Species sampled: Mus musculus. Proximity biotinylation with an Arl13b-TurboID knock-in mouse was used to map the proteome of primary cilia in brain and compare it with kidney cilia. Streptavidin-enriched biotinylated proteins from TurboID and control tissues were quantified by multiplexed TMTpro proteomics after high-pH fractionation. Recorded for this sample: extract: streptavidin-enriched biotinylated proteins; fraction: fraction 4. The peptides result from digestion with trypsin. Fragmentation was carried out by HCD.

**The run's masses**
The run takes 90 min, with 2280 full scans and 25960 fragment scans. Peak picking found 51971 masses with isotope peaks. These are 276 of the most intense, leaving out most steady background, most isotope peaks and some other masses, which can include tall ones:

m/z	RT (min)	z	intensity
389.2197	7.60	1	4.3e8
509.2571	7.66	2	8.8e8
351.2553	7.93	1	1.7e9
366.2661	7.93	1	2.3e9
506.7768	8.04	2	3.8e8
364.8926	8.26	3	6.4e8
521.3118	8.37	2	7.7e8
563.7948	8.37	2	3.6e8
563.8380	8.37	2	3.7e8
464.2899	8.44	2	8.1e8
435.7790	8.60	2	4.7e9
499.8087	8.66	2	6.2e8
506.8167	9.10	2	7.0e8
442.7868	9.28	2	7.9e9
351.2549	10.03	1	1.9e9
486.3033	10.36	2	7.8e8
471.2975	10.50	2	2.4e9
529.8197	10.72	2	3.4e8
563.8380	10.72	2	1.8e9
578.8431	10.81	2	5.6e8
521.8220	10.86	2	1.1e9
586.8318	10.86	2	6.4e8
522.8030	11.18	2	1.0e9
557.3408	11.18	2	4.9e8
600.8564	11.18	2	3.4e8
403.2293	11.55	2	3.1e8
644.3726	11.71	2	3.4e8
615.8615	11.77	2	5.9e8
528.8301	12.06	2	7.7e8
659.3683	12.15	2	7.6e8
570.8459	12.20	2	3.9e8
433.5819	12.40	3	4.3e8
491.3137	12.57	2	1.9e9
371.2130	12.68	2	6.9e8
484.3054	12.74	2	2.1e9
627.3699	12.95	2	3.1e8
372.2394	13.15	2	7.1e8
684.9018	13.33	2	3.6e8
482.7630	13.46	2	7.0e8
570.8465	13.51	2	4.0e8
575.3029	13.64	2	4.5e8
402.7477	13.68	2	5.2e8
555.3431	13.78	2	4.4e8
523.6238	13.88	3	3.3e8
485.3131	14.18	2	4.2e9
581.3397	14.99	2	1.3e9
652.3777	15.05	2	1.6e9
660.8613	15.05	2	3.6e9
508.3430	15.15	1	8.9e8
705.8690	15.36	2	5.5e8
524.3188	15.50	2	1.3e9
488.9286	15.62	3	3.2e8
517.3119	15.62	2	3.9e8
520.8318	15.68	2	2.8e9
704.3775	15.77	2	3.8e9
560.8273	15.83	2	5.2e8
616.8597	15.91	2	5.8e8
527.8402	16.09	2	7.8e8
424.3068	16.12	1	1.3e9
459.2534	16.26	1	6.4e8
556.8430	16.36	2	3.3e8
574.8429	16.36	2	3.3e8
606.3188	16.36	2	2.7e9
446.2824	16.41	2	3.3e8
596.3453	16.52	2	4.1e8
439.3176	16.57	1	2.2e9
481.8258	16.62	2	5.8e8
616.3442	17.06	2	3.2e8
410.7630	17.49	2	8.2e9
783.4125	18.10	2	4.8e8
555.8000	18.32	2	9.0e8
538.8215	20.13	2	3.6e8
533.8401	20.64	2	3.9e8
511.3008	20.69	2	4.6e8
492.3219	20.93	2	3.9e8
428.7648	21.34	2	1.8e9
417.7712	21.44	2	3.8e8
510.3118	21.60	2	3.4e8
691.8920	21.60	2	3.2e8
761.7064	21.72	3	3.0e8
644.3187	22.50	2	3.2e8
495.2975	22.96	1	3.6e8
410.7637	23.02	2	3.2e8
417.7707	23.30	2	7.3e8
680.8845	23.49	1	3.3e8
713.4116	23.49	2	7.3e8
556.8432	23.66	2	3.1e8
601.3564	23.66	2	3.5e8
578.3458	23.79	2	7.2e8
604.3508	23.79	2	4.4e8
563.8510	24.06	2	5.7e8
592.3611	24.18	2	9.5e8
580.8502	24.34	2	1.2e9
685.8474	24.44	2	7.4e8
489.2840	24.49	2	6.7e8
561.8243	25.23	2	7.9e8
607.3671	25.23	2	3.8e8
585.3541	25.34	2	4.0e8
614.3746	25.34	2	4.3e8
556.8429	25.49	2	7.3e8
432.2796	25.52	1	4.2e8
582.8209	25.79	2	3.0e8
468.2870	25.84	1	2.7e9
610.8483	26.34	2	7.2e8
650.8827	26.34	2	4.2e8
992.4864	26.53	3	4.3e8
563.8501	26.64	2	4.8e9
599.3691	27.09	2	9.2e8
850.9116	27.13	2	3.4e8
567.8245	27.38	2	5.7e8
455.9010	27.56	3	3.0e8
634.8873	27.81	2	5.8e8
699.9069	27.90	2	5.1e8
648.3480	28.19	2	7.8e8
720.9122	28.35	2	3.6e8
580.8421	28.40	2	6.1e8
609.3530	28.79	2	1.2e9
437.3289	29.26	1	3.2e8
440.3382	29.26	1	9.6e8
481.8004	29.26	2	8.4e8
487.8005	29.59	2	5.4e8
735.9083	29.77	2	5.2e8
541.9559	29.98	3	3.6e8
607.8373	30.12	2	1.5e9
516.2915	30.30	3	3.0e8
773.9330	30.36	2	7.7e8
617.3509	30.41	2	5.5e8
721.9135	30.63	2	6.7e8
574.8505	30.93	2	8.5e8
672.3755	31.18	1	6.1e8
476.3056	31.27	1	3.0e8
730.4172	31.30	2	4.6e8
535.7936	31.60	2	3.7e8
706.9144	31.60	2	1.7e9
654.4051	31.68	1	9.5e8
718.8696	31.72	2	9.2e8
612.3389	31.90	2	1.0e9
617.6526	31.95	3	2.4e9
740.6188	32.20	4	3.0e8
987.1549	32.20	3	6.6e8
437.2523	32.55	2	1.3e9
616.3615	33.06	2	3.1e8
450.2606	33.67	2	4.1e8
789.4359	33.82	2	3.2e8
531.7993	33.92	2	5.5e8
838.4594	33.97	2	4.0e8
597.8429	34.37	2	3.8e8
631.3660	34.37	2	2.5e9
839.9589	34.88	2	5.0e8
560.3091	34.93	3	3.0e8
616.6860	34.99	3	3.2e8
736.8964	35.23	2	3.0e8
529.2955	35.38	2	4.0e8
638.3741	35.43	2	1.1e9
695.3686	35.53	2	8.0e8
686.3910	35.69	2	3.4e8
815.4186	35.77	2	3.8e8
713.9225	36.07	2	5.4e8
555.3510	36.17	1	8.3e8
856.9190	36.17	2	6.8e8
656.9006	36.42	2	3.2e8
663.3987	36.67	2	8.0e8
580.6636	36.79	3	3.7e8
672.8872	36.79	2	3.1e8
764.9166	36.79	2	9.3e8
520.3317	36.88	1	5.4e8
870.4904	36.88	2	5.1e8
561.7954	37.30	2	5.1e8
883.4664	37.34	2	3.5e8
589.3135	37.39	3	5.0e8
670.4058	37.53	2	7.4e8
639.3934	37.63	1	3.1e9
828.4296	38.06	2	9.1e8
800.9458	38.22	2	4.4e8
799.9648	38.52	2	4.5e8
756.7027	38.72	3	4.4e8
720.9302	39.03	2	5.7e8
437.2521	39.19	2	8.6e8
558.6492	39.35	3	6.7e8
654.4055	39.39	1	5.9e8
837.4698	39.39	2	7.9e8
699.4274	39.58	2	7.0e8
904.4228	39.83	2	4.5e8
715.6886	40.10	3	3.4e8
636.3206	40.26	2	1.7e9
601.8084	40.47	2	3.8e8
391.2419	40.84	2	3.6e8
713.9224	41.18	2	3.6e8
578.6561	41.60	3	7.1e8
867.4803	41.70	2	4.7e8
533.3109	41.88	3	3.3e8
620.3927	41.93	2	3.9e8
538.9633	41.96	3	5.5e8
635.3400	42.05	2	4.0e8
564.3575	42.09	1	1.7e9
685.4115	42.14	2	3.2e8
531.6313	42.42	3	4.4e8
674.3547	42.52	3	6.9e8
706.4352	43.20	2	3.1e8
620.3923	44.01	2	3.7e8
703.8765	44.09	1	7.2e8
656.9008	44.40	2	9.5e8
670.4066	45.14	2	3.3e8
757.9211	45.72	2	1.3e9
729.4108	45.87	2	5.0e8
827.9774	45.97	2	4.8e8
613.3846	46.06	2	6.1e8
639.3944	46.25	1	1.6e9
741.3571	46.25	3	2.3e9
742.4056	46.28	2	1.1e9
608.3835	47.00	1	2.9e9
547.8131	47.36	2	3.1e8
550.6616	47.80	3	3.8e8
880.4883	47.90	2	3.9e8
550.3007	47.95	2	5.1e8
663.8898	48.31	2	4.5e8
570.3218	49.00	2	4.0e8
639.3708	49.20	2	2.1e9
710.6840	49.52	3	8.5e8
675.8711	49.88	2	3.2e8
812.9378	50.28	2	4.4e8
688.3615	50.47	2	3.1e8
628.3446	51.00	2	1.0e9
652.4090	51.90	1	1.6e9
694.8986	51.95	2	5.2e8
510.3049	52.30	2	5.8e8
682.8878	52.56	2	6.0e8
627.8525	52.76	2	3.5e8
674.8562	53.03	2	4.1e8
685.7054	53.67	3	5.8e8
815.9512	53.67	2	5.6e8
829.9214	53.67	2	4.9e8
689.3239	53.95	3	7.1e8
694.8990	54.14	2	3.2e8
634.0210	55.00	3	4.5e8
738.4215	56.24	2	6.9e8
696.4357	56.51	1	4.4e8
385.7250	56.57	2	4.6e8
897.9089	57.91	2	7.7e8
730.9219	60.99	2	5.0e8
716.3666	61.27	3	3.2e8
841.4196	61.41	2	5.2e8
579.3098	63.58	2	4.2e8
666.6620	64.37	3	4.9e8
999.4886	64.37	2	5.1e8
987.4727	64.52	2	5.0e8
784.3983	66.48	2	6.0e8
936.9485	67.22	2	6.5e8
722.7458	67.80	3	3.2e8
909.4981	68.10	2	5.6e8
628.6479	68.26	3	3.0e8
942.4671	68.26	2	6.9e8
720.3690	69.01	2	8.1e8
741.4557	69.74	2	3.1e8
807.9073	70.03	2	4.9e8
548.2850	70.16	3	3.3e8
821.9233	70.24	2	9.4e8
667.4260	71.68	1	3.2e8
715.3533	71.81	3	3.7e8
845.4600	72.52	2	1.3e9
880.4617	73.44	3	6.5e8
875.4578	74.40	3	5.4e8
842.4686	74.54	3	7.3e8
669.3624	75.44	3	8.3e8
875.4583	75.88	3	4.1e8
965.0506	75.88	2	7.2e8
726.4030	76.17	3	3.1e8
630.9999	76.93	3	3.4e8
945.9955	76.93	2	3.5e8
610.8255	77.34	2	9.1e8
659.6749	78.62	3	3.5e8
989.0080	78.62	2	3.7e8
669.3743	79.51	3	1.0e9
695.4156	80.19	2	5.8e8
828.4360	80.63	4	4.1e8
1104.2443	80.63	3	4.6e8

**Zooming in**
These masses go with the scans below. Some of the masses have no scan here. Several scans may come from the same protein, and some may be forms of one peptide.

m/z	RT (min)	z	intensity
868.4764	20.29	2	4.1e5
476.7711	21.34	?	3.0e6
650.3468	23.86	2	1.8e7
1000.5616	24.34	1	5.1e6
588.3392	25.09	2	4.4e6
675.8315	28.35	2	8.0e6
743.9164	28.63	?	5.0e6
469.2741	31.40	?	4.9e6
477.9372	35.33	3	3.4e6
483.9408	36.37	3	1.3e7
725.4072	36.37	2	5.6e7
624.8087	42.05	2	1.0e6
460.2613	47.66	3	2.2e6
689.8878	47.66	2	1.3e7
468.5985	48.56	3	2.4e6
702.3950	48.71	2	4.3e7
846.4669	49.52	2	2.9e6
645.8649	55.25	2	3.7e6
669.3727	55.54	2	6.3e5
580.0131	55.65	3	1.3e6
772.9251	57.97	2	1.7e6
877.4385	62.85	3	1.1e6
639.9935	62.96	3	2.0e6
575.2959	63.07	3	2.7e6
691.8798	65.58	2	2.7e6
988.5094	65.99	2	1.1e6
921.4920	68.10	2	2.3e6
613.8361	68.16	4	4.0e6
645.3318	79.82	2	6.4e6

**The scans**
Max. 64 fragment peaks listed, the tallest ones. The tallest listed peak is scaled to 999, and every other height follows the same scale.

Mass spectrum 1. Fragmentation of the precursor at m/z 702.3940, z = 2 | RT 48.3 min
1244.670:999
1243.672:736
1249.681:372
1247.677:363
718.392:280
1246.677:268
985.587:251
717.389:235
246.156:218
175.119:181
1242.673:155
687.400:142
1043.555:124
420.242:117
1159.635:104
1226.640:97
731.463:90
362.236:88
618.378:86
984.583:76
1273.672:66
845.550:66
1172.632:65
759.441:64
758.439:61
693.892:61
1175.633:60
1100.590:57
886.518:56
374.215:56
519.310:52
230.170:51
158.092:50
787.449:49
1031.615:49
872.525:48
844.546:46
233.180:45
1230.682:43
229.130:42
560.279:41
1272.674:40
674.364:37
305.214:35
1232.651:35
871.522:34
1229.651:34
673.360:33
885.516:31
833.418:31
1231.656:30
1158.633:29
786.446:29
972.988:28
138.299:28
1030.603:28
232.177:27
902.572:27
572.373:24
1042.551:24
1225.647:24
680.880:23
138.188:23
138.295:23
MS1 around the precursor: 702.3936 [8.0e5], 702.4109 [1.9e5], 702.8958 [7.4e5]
Peak labels: y1-NH3 (158.092), y1 (175.119), y2-NH3 (229.130), y2 (246.156), tag ion (305.214), b1 (362.236), b3 (572.373), b4 (687.400), y7 (717.389), b5 (758.439), b6 (871.522), y10 (1042.551), b9 (1158.633)
Interpretation: (tmtpro)-GPIDAITGEAR (prob. 99%)
Looks chimeric with: (tmtpro)-DVVLIGEQAR (2+, m/z 702.41): y3 (374.215), b2 (519.310), y5 (560.279), b3 (618.378), y6 (673.360), b4 (731.463), y7 (786.446), b5 (844.546), y8 (885.516), y9 (984.583)

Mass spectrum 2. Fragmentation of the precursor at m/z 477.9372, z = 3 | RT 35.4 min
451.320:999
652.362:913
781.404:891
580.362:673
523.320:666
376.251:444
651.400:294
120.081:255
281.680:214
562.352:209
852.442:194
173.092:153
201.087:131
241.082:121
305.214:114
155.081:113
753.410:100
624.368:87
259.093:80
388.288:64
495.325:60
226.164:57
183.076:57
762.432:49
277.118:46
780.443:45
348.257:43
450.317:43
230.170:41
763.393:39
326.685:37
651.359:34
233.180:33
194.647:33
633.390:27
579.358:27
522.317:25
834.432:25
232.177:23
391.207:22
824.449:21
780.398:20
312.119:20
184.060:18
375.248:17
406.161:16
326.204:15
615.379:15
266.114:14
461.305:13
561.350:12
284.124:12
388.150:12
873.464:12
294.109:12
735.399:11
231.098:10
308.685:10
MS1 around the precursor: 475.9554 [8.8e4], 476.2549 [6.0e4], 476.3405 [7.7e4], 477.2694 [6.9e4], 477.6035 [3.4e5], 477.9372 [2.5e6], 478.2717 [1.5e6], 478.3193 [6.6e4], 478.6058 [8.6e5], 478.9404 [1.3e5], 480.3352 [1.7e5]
Peak labels: immonium F (120.081), EA-CO internal (173.092), EA-H2O internal (183.076), EA internal (201.087), y1 2+ (226.164), EE-CO internal (231.098), EE-H2O internal (241.082), EE internal (259.093), FE internal (277.118), y2-H2O 2+ (281.680), tag ion (305.214), y3 2+ (326.204), a1 (348.257), b1 (376.251), FEE-H2O internal (388.150), FEE internal (406.161), y1 (451.320), a2 (495.325), b2 (523.320), y2-H2O (562.352), y2 (580.362), a3 (624.368), y3-H2O (633.390), y3 (651.400), b3 (652.362), a4 (753.410), y4-H2O (762.432), b4-H2O (763.393), y4 (780.443), b4 (781.404), a5 (824.449), b5-H2O (834.432), b5 (852.442)
Interpretation: (tmtpro)-AFEEAEK(tmtpro) (prob. 99%)

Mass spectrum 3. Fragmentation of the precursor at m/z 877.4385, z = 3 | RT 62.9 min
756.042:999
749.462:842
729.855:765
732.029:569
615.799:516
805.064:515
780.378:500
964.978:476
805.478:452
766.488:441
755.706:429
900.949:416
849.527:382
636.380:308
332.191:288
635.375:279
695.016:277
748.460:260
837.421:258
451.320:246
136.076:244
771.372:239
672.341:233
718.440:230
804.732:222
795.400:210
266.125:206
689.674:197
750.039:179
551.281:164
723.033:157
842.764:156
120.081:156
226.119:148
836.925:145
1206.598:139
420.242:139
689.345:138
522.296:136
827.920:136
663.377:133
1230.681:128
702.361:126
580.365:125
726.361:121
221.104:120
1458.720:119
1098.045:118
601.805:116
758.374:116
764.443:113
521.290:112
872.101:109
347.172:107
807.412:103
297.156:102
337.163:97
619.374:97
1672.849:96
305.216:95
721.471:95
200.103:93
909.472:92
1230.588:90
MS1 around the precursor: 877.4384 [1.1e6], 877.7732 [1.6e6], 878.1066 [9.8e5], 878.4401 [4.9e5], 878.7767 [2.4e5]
Peak labels: immonium F (120.081), immonium Y (136.076), tag ion (305.216), b3 2+ (332.191), HQA internal (337.163), QAF internal (347.172), b7 2+ (551.281), b8 2+ (615.799), a3 (635.375), b3 (663.377), b9 2+ (672.341), y6 (702.361), b10 2+ (729.855), b11-H2O 2+ (771.372), b11 2+ (780.378), b12-H2O 2+ (827.920), b12 2+ (836.925), b12 2+ isotope (837.421), b13 2+ (900.949), b14 2+ (964.978), b18 2+ (1206.598), b8 (1230.588), b10 (1458.720), b12 (1672.849)
Interpretation: (tmtpro)-RSDSSTYELDTIQQHQAFLS (prob. 99%)

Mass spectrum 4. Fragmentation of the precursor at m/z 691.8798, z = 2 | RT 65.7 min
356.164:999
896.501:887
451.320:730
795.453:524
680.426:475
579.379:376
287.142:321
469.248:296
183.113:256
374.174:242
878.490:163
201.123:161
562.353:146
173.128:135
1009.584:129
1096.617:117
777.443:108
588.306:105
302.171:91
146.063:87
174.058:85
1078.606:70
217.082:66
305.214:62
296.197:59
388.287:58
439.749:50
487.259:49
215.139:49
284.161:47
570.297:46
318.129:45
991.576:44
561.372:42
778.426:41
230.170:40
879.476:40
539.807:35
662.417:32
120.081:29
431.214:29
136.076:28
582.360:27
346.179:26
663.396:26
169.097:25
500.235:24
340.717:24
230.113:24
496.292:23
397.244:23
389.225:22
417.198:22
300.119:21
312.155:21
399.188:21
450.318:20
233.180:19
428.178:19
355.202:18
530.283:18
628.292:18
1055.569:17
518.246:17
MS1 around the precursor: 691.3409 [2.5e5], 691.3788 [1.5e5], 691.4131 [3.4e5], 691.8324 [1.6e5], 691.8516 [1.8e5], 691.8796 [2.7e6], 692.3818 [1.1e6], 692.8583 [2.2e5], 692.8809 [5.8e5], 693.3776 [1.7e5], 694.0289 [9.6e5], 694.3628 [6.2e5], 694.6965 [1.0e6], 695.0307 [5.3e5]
Peak labels: a1 (146.063), IS-CO internal (173.128), b1 (174.058), IS-H2O internal (183.113), IS internal (201.123), LT internal (215.139), TD internal (217.082), TQ internal (230.113), SLT-H2O internal (284.161), b2 (287.142), TDT-H2O internal (300.119), SLT internal (302.171), tag ion (305.214), TDT internal (318.129), a3 (346.179), b3-H2O (356.164), b3 (374.174), y4-H2O 2+ (389.225), SLTD internal (417.198), LTDT internal (431.214), y5-H2O 2+ (439.749), y1 (451.320), b4-H2O (469.248), b4 (487.259), y6-H2O 2+ (496.292), y7-H2O 2+ (539.807), y2-H2O (561.372), y2-NH3 (562.353), b5-H2O (570.297), y2 (579.379), b5 (588.306), y3-H2O (662.417), y3-NH3 (663.396), y3 (680.426), y4-H2O (777.443), y4-NH3 (778.426), y4 (795.453), y5-H2O (878.490), y5-NH3 (879.476), y5 (896.501), y6-H2O (991.576), y6 (1009.584), y7-H2O (1078.606), y7 (1096.617)
Interpretation: (ac)-MISLTDTQK(tmtpro) (prob. 99%)

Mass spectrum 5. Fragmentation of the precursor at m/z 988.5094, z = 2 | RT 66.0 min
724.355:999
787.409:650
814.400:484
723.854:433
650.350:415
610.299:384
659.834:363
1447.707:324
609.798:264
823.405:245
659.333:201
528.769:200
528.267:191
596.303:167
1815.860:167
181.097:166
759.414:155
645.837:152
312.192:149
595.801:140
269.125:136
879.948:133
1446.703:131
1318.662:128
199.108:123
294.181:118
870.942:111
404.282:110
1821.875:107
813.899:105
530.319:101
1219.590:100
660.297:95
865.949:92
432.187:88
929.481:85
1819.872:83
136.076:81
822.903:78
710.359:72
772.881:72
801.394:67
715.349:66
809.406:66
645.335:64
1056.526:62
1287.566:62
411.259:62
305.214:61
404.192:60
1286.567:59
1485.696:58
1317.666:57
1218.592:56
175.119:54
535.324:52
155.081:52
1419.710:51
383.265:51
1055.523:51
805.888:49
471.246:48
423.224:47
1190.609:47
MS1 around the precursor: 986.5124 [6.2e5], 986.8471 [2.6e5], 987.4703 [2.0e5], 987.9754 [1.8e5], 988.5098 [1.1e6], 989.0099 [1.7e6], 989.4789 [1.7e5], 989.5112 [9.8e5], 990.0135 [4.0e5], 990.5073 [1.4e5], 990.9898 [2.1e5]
Peak labels: immonium Y (136.076), PGN internal (269.125), PTI-H2O internal (294.181), tag ion (305.214), PTI internal (312.192), b1 (404.282), PTIV internal (411.259), PGNY internal (432.187), b7 2+ (528.267), b7 2+ isotope (528.769), y5 (530.319), b2 (535.324), b8 2+ (609.798), b8 2+ isotope (610.299), b3 (650.350), b9 2+ (659.333), PGNYVE internal (660.297), b10 2+ (723.854), a4 (759.414), b4 (787.409), b12-H2O 2+ (813.899), b12 2+ (822.903), b7 (1055.523), b7 isotope (1056.526), b8 (1218.592), b9 (1317.666), b10 (1446.703)
Interpretation: (tmtpro)-VMDHPGNYVEPTIVT (prob. 99%)

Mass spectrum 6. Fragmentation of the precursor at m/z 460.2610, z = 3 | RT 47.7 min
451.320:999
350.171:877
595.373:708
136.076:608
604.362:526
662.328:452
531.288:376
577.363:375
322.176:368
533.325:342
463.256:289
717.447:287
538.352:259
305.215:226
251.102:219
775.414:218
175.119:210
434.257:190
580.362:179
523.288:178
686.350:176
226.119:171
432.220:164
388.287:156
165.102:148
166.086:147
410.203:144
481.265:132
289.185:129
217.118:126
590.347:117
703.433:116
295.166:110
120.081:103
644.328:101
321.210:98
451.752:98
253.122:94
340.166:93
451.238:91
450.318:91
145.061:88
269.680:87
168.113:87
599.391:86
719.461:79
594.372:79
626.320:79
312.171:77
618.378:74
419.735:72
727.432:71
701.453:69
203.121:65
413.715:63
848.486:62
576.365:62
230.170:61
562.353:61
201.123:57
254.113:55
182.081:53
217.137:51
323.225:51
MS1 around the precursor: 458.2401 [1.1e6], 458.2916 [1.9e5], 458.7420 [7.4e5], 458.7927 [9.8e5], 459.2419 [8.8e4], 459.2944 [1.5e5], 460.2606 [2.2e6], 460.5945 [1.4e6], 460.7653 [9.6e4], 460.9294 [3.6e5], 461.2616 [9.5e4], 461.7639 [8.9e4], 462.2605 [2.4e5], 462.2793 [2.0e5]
Peak labels: y1 (175.119), tag ion (305.215), y3 (432.220), b1 (434.257), y4 (531.288), b2 (533.325), a3 (576.365), b3 (604.362), y5 (662.328), b4 (717.447), y6 (775.414), b5 (848.486)
Interpretation: (tmtpro)-EVALMVQER (prob. 99%)

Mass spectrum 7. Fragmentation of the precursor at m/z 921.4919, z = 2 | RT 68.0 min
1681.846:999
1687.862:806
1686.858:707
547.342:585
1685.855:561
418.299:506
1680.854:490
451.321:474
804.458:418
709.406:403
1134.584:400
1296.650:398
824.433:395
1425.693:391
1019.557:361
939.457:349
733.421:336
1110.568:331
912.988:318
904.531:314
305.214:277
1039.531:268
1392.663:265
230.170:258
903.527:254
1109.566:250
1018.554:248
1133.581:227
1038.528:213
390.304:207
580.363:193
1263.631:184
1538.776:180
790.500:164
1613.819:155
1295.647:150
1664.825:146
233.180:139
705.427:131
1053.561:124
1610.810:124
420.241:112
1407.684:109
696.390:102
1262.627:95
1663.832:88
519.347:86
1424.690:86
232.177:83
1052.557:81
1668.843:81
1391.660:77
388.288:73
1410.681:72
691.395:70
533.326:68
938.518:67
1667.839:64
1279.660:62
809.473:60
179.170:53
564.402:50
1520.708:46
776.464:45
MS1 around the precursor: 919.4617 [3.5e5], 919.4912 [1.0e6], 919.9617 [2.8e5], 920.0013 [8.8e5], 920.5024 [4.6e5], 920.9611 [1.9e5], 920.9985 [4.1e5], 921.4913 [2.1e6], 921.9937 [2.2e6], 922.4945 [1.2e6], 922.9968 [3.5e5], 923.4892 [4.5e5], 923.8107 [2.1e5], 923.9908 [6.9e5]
Peak labels: tag ion (305.214), a1 (390.304), b1 (418.299), y1 (451.321), a2 (519.347), b2 (547.342), y2 (580.363), y3-H2O (691.395), a3 (705.427), y3 (709.406), b3 (733.421), a4 (776.464), b4 (804.458), y4 (824.433), b5 (903.527), p-NH3 2+ (912.988), y5 (939.457), b6 (1018.554), y6 (1038.528), y6 isotope (1039.531), y7 (1109.566), y7 isotope (1110.568), b7 (1133.581), b8 (1262.627), y8 (1295.647), b9 (1391.660), y9 (1424.690)
Interpretation: (tmtpro)-LEWAVDDEEK(tmtpro) (prob. 99%)

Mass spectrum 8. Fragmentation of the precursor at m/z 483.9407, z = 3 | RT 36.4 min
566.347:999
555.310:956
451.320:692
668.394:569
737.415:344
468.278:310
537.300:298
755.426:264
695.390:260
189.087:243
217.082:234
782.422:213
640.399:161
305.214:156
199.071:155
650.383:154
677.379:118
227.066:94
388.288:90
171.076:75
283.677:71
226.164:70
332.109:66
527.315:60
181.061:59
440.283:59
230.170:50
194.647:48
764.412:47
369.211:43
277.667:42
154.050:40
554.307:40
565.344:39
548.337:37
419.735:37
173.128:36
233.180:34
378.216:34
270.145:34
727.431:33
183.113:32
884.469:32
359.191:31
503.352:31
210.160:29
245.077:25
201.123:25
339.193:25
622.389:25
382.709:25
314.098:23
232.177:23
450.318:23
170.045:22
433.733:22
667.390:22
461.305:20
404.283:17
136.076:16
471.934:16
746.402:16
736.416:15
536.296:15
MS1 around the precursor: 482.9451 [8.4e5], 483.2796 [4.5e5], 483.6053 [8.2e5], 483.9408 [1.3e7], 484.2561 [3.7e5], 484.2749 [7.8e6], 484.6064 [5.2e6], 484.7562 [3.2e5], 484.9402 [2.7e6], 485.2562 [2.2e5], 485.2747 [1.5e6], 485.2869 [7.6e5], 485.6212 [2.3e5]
Peak labels: immonium Y (136.076), SL-CO internal (173.128), SL-H2O internal (183.113), SE-CO internal (189.087), SE-H2O internal (199.071), SL internal (201.123), SE internal (217.082), y1 2+ (226.164), ED-H2O internal (227.066), ED internal (245.077), y2 2+ (283.677), tag ion (305.214), SED-H2O internal (314.098), SED internal (332.109), y3-H2O 2+ (339.193), y4-H2O 2+ (382.709), a1 (440.283), y1 (451.320), b1 (468.278), a2 (527.315), b2-H2O (537.300), y2-H2O (548.337), b2 (555.310), y2 (566.347), a3 (640.399), b3-H2O (650.383), b3 (668.394), y3-H2O (677.379), y3 (695.390), a4 (727.431), b4-H2O (737.415), b4 (755.426), y4-H2O (764.412), y4 (782.422), b5 (884.469)
Interpretation: (tmtpro)-YSLSEDK(tmtpro) (prob. 99%)

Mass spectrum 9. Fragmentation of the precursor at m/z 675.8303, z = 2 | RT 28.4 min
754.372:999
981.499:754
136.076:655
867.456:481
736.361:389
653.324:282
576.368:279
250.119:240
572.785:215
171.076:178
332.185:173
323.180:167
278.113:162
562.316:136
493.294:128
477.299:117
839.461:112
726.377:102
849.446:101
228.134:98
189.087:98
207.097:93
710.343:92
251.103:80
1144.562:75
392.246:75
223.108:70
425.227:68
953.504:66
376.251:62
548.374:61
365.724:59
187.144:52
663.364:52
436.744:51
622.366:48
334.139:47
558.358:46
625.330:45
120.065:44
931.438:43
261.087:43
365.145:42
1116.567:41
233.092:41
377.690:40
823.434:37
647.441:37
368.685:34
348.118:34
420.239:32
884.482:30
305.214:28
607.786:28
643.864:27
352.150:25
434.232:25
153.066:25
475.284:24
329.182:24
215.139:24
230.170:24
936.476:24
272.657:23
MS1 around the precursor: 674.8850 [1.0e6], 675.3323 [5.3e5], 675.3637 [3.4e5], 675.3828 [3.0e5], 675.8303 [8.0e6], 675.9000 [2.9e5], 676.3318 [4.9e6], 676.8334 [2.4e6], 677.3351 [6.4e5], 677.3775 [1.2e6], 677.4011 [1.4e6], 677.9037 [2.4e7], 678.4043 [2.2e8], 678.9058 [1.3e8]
Peak labels: y1 (120.065), immonium Y (136.076), TI-CO internal (187.144), y2-H2O (189.087), y2 (207.097), TI internal (215.139), YS-CO internal (223.108), IN internal (228.134), YS-H2O internal (233.092), NY-CO internal (250.119), YS internal (251.103), NY internal (278.113), tag ion (305.214), TIN internal (329.182), y3-H2O (352.150), NYS internal (365.145), b1 (392.246), b2-H2O (475.284), b2 (493.294), a3 (625.330), b3 (653.324), a4 (726.377), b4-H2O (736.361), b4 (754.372), a5 (839.461), b5-H2O (849.446), b5 (867.456), a6 (953.504), b6 (981.499), a7 (1116.567), b7 (1144.562)
Interpretation: (tmtpro)-STC(cam)TINYST (prob. 99%)

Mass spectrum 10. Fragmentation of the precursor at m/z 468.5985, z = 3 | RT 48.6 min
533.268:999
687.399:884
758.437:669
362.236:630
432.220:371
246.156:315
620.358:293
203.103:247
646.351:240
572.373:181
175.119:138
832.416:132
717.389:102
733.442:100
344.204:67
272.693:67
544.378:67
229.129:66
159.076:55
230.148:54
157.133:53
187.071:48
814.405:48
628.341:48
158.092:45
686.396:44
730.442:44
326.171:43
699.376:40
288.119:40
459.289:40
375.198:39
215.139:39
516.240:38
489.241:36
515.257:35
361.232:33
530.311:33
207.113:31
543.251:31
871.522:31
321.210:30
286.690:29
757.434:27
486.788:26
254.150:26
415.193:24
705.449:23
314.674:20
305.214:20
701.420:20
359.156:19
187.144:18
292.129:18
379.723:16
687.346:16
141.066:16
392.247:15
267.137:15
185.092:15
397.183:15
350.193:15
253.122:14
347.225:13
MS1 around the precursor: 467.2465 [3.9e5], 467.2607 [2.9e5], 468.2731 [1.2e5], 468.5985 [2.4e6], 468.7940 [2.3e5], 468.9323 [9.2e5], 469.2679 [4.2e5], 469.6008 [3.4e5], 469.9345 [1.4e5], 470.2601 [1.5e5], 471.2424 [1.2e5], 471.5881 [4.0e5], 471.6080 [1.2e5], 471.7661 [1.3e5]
Same neutral mass as scan 1, at another charge and at about the same time. Recurring here: that scan's b1, b3, b4, b5, b6, y1, y2 and y7.
Peak labels: TG-H2O internal (141.066), y1-NH3 (158.092), TG internal (159.076), y1 (175.119), DA internal (187.071), IT-CO internal (187.144), IT internal (215.139), y2-NH3 (229.129), y2 (246.156), y5 2+ (267.137), TGE internal (288.119), tag ion (305.214), y6-H2O 2+ (314.674), PID internal (326.171), y7-H2O 2+ (350.193), TGEA internal (359.156), b1 (362.236), y3 (375.198), y4-NH3 (415.193), y4 (432.220), b2 (459.289), y5-H2O (515.257), y5-NH3 (516.240), y5 (533.268), a3 (544.378), b3 (572.373), y6-H2O (628.341), y6 (646.351), b4 (687.399), y7-H2O (699.376), y7 (717.389), a5 (730.442), b5 (758.437), y8-H2O (814.405), y8 (832.416), b6 (871.522)
Interpretation: (tmtpro)-GPIDAITGEAR (prob. 99%)

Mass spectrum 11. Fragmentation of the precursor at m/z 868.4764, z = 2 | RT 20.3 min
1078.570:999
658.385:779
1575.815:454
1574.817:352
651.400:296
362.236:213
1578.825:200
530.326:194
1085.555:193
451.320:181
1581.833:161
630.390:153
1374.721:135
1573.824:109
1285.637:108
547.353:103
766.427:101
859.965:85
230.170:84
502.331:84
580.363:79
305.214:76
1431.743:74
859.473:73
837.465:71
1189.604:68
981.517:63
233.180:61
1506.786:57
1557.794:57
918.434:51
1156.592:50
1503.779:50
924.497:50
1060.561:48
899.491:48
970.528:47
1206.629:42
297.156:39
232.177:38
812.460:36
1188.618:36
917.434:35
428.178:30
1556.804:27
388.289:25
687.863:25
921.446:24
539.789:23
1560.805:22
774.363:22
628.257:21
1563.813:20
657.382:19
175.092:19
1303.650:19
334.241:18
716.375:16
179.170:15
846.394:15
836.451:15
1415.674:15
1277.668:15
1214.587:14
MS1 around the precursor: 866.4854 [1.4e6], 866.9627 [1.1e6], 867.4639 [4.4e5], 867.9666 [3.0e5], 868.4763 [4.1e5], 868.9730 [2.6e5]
Peak labels: PAQ internal (297.156), tag ion (305.214), a1 (334.241), b1 (362.236), PGSAD internal (428.178), y1 (451.320), a3 (502.331), b3 (530.326), y8 2+ (539.789), y2 (580.363), a4 (630.390), y3 (651.400), b4 (658.385), y11 2+ (687.863), y4 (766.427), b6 (812.460), y5 (837.465), p-H2O 2+ (859.473), p-NH3 2+ (859.965), b7 (899.491), y6 (924.497), b8 (970.528), y7 (981.517), y8-H2O (1060.561), y8 (1078.570), b9 (1085.555), b10 (1156.592), y9-H2O (1188.618), y9-NH3 (1189.604), y9 (1206.629), y10 (1277.668), b11 (1285.637), y11 (1374.721)
Interpretation: (tmtpro)-GPAQPGSADAEK(tmtpro) (prob. 99%)

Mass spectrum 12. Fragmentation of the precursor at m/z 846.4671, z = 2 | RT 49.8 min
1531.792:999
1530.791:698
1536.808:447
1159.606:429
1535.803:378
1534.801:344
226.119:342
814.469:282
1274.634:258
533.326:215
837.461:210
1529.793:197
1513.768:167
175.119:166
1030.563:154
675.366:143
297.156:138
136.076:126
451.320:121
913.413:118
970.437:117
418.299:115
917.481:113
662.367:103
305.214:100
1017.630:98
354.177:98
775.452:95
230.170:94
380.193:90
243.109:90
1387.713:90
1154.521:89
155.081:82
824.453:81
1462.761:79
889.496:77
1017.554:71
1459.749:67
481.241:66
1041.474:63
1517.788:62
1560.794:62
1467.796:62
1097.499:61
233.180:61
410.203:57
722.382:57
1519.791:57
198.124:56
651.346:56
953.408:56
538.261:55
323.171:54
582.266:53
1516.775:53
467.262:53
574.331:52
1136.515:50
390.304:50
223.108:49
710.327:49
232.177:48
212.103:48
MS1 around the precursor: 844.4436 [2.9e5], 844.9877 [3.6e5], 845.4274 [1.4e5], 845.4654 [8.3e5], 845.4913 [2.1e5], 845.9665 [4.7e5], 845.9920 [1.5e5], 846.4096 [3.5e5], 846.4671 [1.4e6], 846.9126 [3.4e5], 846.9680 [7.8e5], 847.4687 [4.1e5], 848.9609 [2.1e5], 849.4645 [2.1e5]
Peak labels: y1 (175.119), tag ion (305.214), a1 (390.304), b1 (418.299), b2 (533.326), y5 (574.331), b3 (662.367), b4 (775.452), p-H2O 2+ (837.461), b5 (889.496), y8 (917.481), b6 (1017.554), y9 (1030.563), y10 (1159.606), y11 (1274.634), b10-NH3 (1387.713)
Interpretation: (tmtpro)-LDELNQTGQTLR (prob. 99%)

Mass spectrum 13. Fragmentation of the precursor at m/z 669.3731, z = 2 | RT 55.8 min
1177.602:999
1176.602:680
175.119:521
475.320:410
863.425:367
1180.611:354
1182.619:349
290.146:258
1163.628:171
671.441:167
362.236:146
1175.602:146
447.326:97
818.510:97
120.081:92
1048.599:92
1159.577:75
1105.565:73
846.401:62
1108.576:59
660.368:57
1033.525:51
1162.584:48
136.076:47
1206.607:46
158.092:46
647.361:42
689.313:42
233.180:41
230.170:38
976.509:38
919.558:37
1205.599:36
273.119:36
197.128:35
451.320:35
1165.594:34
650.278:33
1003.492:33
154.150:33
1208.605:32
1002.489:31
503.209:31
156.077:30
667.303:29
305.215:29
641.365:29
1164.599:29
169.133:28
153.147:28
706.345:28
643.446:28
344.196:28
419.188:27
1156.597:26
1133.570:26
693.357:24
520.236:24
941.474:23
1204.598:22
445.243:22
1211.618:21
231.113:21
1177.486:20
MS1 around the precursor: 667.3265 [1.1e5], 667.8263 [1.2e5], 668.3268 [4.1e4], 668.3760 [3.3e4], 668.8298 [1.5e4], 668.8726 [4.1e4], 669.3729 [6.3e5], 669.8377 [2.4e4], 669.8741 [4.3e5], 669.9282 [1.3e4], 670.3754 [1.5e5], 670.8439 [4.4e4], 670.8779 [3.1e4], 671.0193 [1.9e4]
Peak labels: immonium F (120.081), y1-NH3 (158.092), PV-CO internal (169.133), y1 (175.119), PV internal (197.128), y2-NH3 (273.119), y2 (290.146), tag ion (305.215), PVF internal (344.196), b1 (362.236), y3 (419.188), PVFT internal (445.243), a2 (447.326), b2 (475.320), y4-NH3 (503.209), y4 (520.236), a4 (643.446), y5-NH3 (650.278), p-H2O 2+ (660.368), y5 (667.303), b4 (671.441), PVFTED internal (689.313), b5 (818.510), y7-NH3 (846.401), y7 (863.425), b6 (919.558), y8 (976.509), b7 (1048.599), b8 (1163.628)
Interpretation: (tmtpro)-GIPVFTEDR (prob. 99%)

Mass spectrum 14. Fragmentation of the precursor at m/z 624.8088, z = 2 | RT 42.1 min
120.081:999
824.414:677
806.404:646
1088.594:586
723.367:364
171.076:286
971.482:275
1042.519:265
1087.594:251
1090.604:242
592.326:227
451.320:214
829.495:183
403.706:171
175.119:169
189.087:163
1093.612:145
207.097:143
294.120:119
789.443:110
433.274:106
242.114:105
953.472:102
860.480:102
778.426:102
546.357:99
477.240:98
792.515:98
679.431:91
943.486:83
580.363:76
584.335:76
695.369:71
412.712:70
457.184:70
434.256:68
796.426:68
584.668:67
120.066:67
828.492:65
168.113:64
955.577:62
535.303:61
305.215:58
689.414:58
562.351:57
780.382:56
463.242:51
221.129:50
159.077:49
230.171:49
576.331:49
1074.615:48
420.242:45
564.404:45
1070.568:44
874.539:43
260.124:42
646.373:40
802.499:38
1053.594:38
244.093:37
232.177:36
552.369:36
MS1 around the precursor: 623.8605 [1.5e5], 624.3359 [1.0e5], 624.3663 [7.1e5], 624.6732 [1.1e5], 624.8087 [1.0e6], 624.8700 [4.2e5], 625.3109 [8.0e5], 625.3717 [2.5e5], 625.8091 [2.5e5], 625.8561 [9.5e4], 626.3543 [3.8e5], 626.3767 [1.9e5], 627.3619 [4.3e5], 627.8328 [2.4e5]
Peak labels: y1 (120.066), immonium F (120.081), TG internal (159.077), y2-H2O (189.087), y2 (207.097), y3-H2O (260.124), tag ion (305.215), b1 (434.256), b2 (535.303), b3 (592.326), a4 (695.369), b4 (723.367), b5-H2O (806.404), b5 (824.414), a6 (943.486), b6-H2O (953.472), b6 (971.482), b7 (1042.519)
Interpretation: (tmtpro)-ETGMTFAST (prob. 99%)

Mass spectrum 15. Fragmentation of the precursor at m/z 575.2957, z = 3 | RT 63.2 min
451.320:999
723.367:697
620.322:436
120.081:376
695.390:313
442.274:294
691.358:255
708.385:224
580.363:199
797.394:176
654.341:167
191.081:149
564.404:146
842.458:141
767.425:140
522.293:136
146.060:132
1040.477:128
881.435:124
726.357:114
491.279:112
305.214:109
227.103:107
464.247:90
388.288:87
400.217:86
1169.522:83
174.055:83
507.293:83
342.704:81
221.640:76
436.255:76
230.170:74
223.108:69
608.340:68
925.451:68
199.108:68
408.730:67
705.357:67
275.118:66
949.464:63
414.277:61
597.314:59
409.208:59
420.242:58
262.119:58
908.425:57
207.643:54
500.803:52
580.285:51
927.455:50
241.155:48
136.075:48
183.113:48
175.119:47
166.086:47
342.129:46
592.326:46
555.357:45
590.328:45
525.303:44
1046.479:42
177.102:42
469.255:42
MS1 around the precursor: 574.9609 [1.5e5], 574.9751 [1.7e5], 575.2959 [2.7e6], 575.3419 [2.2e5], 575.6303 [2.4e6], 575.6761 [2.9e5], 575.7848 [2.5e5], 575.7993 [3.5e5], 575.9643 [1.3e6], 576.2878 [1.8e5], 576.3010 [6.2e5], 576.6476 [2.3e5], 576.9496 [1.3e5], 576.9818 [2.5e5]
Peak labels: immonium F (120.081), y1 (175.119), b1 2+ (221.640), tag ion (305.214), b3 2+ (342.704), b4 2+ (400.217), a1 (414.277), b1 (442.274), b5 2+ (464.247), y3 (469.255), b2 (555.357), y4-NH3 (580.285), y4 (597.314), y5 (726.357), y6 (797.394), y7-NH3 (908.425), y7 (925.451), y8 (1040.477), y9 (1169.522)
Interpretation: (tmtpro)-HIEDQAEQFFR (prob. 99%)

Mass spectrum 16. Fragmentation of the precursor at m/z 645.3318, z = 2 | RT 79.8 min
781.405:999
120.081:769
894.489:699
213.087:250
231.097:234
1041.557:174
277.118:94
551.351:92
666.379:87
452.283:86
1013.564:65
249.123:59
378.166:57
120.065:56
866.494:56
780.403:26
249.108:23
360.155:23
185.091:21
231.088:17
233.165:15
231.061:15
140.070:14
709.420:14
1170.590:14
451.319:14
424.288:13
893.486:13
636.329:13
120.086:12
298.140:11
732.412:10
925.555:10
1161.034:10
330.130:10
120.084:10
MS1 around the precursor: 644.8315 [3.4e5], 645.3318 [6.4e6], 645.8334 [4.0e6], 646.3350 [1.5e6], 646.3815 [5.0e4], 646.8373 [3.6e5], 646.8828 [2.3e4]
Peak labels: y1 (120.065), immonium F (120.081), DD internal (231.061), y2-H2O (231.097), y2 (249.108), FE-CO internal (249.123), FE internal (277.118), VDD internal (330.130), y3-H2O (378.166), a1 (424.288), b1 (452.283), b2 (551.351), p-H2O 2+ (636.329), b3 (666.379), b4 (781.405), a5 (866.494), b5 (894.489), a6 (1013.564), b6 (1041.557), b7 (1170.590)
Interpretation: (tmtpro)-FVDDLFET (prob. 99%)

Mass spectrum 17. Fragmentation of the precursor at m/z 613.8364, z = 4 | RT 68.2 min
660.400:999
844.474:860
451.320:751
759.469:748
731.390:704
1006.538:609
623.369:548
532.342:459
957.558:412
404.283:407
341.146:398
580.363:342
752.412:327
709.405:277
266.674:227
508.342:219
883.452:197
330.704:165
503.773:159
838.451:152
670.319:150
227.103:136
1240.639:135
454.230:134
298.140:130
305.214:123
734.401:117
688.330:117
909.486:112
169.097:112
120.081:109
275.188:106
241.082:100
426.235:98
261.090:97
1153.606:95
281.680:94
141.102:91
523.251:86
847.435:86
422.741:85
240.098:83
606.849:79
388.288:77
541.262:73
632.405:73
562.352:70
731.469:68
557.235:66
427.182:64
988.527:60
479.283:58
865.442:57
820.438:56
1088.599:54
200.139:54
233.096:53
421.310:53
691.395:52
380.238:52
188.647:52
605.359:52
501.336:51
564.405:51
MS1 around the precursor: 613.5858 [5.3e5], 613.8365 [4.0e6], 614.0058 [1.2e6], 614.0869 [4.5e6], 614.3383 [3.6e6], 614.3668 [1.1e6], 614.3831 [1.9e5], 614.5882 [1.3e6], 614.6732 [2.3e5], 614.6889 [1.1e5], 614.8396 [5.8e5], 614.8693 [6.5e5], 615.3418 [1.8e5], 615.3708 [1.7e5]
Peak labels: immonium F (120.081), PA-CO internal (141.102), PA internal (169.097), PE internal (227.103), y2-H2O 2+ (281.680), PAE internal (298.140), tag ion (305.214), PEN internal (341.146), b1 (404.283), PAEE internal (427.182), y1 (451.320), QVPE internal (454.230), y6 2+ (503.773), b2 (532.342), PENIS internal (541.262), y2-H2O (562.352), y2 (580.363), a3 (632.405), b3 (660.400), PENISF internal (688.330), y3-H2O (691.395), y3 (709.405), a4 (731.469), b4 (759.469), y4-H2O (820.438), y4 (838.451), y12 2+ (847.435), y5 (909.486), y6-H2O (988.527), y6 (1006.538), y7 (1153.606), y8 (1240.639)
Interpretation: (tmtpro)-VQQVPENISFPAEEEK(tmtpro) (prob. 99%)

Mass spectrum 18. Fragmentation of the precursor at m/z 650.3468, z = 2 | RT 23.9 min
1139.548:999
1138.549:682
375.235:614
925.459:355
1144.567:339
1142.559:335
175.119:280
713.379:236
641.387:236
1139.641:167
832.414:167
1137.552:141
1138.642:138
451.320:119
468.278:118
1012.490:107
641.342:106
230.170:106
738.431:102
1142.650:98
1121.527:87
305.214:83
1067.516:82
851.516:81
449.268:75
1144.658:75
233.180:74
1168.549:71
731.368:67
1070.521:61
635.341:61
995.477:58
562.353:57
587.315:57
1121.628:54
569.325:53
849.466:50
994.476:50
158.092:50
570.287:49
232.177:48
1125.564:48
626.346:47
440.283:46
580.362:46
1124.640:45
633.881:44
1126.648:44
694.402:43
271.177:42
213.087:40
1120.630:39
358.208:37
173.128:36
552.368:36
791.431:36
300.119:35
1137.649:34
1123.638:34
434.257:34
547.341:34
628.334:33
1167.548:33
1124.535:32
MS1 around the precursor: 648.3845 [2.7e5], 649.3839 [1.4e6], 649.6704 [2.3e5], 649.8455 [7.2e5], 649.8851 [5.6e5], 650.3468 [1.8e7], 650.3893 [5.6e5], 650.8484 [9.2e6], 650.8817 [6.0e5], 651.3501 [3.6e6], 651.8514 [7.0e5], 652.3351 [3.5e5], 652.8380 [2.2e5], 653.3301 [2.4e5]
Peak labels: y1-NH3 (158.092), y1 (175.119), y2-NH3 (271.177), SPD internal (300.119), tag ion (305.214), y3-NH3 (358.208), y3 (375.235), a1 (440.283), b1 (468.278), b2 (569.325), y5-NH3 (570.287), y5 (587.315), b3 (626.346), p-H2O 2+ (641.342), b4 (713.379), y7 (731.368), y8 (832.414), b6 (925.459), b7-H2O (994.476), b7-H2O isotope (995.477), b7 (1012.490)
Interpretation: (tmtpro)-YTGSPDSLR (prob. 99%)

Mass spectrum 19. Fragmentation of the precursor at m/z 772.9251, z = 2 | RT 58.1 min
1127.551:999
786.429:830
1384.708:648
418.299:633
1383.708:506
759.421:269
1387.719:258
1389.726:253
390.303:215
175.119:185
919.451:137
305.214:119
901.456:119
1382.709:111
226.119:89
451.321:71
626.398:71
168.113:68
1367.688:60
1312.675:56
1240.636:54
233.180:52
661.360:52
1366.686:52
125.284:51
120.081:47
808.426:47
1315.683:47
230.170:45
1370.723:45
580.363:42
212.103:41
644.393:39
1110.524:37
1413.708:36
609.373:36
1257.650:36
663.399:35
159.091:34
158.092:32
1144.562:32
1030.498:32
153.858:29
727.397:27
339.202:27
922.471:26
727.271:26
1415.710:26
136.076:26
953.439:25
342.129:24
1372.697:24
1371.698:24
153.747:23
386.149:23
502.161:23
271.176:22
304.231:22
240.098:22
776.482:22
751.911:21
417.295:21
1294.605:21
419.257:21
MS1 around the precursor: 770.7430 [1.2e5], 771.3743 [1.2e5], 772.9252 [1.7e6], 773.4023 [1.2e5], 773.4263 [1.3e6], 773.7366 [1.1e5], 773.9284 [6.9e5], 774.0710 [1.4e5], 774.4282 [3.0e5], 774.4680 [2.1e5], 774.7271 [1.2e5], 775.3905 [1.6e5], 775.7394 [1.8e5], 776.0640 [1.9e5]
Peak labels: y1-NH3 (158.092), y1 (175.119), PQ internal (226.119), y2-NH3 (271.176), tag ion (305.214), PQL internal (339.202), PED internal (342.129), C(cam)PQ internal (386.149), a1 (390.303), b1 (418.299), PEDC(cam) internal (502.161), y5-NH3 (609.373), y5 (626.398), b3 (644.393), PEDC(cam)PQ internal (727.271), b4 (759.421), y6 (786.429), y7 (901.456), b5 (919.451), y8 (1030.498), y9-NH3 (1110.524), y9 (1127.551), b7 (1144.562), b8 (1257.650), b9 (1370.723)
Interpretation: (tmtpro)-LPEDC(cam)PQLLR (prob. 99%)

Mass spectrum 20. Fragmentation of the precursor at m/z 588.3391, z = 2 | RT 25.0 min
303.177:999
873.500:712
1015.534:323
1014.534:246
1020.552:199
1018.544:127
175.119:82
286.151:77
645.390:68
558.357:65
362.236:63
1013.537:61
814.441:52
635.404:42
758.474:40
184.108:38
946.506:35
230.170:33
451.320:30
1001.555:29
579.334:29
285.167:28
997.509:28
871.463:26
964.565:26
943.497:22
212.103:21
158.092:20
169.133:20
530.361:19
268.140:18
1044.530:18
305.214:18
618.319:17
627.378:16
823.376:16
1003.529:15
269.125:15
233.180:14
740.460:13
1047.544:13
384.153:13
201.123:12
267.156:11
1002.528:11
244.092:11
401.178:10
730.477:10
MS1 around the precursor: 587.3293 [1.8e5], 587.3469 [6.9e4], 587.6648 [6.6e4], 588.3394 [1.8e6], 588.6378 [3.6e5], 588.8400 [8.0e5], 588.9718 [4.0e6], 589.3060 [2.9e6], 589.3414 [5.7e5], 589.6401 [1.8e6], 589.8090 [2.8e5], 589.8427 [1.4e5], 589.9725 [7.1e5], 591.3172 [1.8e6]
Peak labels: y1-NH3 (158.092), y1 (175.119), SL internal (201.123), DQ internal (244.092), y2-H2O (285.167), y2-NH3 (286.151), y2 (303.177), tag ion (305.214), b1 (362.236), y3-NH3 (401.178), a3 (530.361), b3 (558.357), p-H2O 2+ (579.334), y5 (618.319), b4-H2O (627.378), b4 (645.390), a5 (730.477), b5-H2O (740.460), b5 (758.474), y7 (814.441), b6 (873.500), b7 (1001.555)
Interpretation: (tmtpro)-GPVSLDQR (prob. 99%)

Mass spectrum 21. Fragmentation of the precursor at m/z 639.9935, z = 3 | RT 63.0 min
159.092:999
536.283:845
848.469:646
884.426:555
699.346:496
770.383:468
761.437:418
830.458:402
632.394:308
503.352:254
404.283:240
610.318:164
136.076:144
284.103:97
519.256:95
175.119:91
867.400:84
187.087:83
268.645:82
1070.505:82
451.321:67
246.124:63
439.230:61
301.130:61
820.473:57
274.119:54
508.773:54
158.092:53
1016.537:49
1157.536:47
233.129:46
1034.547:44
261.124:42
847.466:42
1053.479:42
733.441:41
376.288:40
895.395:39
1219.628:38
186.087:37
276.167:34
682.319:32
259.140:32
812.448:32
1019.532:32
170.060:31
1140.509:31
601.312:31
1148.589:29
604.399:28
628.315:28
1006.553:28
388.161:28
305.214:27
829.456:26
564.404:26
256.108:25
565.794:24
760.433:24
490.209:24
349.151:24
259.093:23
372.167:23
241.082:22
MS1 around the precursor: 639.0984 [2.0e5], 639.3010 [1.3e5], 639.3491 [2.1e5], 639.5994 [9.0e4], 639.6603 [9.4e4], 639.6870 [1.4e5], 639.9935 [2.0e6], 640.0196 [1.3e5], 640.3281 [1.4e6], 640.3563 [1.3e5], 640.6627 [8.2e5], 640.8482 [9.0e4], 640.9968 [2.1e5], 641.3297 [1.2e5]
Peak labels: immonium Y (136.076), y1-NH3 (158.092), immonium W (159.092), y1 (175.119), NA internal (186.087), YP-CO internal (233.129), EE-H2O internal (241.082), SW-CO internal (246.124), SW-H2O internal (256.108), EE internal (259.093), y2-NH3 (259.140), YP internal (261.124), y4 2+ (268.645), SW internal (274.119), y2 (276.167), WN internal (301.130), tag ion (305.214), NAY internal (349.151), WNA internal (372.167), a1 (376.288), SWN internal (388.161), b1 (404.283), y3 (439.230), b2 (503.352), y4-NH3 (519.256), y4 (536.283), a3 (604.399), b3 (632.394), y5-NH3 (682.319), y5 (699.346), a4 (733.441), b4 (761.437), y6 (770.383), a5 (820.473), b5-H2O (830.458), b5 (848.469), y7-NH3 (867.400), y7 (884.426), a6 (1006.553), b6-H2O (1016.537), b6 (1034.547), y8-NH3 (1053.479), y8 (1070.505), y9-NH3 (1140.509), b7 (1148.589), y9 (1157.536), b8 (1219.628)
Interpretation: (tmtpro)-VVEESWNAYPYTR (prob. 99%)

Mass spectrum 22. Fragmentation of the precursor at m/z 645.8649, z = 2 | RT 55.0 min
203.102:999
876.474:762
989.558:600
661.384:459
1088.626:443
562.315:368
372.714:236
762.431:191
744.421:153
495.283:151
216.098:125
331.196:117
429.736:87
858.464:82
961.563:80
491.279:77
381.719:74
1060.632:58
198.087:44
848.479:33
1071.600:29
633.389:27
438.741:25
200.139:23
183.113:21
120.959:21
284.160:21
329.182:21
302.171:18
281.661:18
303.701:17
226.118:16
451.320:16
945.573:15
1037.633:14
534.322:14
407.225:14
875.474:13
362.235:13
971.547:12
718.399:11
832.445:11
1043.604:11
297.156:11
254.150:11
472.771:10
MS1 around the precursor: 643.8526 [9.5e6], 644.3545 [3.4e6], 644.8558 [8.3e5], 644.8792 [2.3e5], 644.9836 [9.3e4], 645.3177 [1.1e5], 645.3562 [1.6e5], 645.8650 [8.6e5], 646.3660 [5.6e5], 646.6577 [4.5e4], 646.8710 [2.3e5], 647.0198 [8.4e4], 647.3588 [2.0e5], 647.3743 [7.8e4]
Peak labels: TN-H2O internal (198.087), y2 (203.102), TN internal (216.098), y3-H2O (284.160), y3 (302.171), TNL internal (329.182), b1 (362.235), b2 (491.279), a3 (534.322), b3 (562.315), a4 (633.389), b4 (661.384), b5-H2O (744.421), b5 (762.431), a6 (848.479), b6-H2O (858.464), b6 (876.474), a7 (961.563), b7-H2O (971.547), b7 (989.558), a8 (1060.632), b8-NH3 (1071.600), b8 (1088.626)
Interpretation: (tmtpro)-GEAVTNLVPS (prob. 99%)

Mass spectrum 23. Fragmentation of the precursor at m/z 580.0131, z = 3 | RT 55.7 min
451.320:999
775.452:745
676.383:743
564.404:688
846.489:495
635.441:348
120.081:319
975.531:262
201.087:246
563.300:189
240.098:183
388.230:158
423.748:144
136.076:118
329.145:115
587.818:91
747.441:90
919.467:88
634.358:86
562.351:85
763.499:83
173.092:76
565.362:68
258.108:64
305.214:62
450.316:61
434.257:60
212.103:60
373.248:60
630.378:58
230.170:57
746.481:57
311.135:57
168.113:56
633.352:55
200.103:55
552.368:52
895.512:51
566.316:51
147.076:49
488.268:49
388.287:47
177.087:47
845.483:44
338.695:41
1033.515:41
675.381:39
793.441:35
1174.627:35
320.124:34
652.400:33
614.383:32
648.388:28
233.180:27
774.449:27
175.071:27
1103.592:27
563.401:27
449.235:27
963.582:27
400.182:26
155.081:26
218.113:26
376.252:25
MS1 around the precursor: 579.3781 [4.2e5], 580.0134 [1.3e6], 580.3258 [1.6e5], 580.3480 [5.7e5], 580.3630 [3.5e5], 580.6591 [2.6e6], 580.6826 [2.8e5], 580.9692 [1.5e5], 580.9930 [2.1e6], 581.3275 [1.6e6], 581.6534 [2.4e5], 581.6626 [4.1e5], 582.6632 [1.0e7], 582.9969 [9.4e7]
Peak labels: AE-CO internal (173.092), QA internal (200.103), AE internal (201.087), EQ-H2O internal (240.098), EQ internal (258.108), tag ion (305.214), AEQ-H2O internal (311.135), AEQ internal (329.145), AEQA internal (400.182), b1 (434.257), y1 (451.320), b2 (563.300), y2 (564.404), y3 (635.441), a3 (648.388), b3 (676.383), y4 (763.499), b4 (775.452), b5 (846.489), y6 (963.582), b6 (975.531), b7 (1103.592), b8 (1174.627)
Interpretation: (tmtpro)-EELVAEQAIK(tmtpro) (prob. 75%); or (tmtpro)-EELVAEQALK(tmtpro) (prob. 25%)
I/L variants: identical fragment masses.

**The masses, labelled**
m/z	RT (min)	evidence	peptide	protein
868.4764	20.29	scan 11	(tmtpro)-GPAQPGSADAEK(tmtpro)	Bcr
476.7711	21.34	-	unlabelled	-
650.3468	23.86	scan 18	(tmtpro)-YTGSPDSLR	Plxna4 (or a close relative)
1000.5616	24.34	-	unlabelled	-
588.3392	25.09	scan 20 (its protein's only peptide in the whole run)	(tmtpro)-GPVSLDQR	Atg7 (rests on one peptide)
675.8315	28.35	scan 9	(tmtpro)-STC(cam)TINYST	Aldh7a1
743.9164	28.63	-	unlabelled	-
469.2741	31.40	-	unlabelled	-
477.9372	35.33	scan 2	(tmtpro)-AFEEAEK(tmtpro)	Vcp
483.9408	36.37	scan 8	(tmtpro)-YSLSEDK(tmtpro)	Plxna4 (or a close relative)
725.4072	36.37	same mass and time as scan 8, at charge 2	(tmtpro)-YSLSEDK(tmtpro)	Plxna4 (or a close relative)
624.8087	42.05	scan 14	(tmtpro)-ETGMTFAST	Plxna4
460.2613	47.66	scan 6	(tmtpro)-EVALMVQER	Aldh7a1
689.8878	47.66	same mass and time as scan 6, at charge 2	(tmtpro)-EVALMVQER	Aldh7a1
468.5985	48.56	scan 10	(tmtpro)-GPIDAITGEAR	Plxna4 (or a close relative)
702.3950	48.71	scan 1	(tmtpro)-GPIDAITGEAR	Plxna4 (or a close relative)
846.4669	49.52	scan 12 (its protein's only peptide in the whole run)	(tmtpro)-LDELNQTGQTLR	Utrn (rests on one peptide)
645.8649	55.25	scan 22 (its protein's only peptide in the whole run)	(tmtpro)-GEAVTNLVPS	Psme4 (rests on one peptide)
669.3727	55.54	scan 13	(tmtpro)-GIPVFTEDR	Plxna4
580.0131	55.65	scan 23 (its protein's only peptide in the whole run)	(tmtpro)-EELVAEQAIK(tmtpro) (I or L uncertain)	Bzw1 (or a close relative) (rests on one peptide)
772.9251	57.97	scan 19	(tmtpro)-LPEDC(cam)PQLLR	Plxna4
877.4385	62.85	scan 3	(tmtpro)-RSDSSTYELDTIQQHQAFLS	Pitpnm2
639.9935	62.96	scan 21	(tmtpro)-VVEESWNAYPYTR	Pitpnm2
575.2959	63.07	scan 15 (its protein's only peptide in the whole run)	(tmtpro)-HIEDQAEQFFR	Pigk (rests on one peptide)
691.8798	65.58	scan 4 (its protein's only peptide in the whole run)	(ac)-MISLTDTQK(tmtpro)	Golt1b (rests on one peptide)
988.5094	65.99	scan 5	(tmtpro)-VMDHPGNYVEPTIVT	Aldh7a1
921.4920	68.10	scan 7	(tmtpro)-LEWAVDDEEK(tmtpro)	Psd3
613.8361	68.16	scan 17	(tmtpro)-VQQVPENISFPAEEEK(tmtpro)	Iars1
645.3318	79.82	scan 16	(tmtpro)-FVDDLFET	Plxna4 (or a close relative)

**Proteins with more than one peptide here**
- Scans 1, 8, 10, 13, 14, 16, 18 and 19: 7 peptides of Plexin-A4 (Plxna4, Q80UG2). These scans cover residues 420-428, 640-648, 696-705, 1471-1488, 1626-1634 and 1690-1697 of its 1893 residues. 4 of the peptides could also come from a close relative.
- Scans 3 and 21: 2 peptides of Membrane-associated phosphatidylinositol transfer protein 2 (Pitpnm2, Q6ZPQ6). These scans cover residues 84-96 and 651-670 of its 1335 residues.
- Scans 5, 6 and 9: 3 peptides of Alpha-aminoadipic semialdehyde dehydrogenase (Aldh7a1, Q9DBF1). These scans cover residues 281-289, 401-415 and 520-528 of its 539 residues.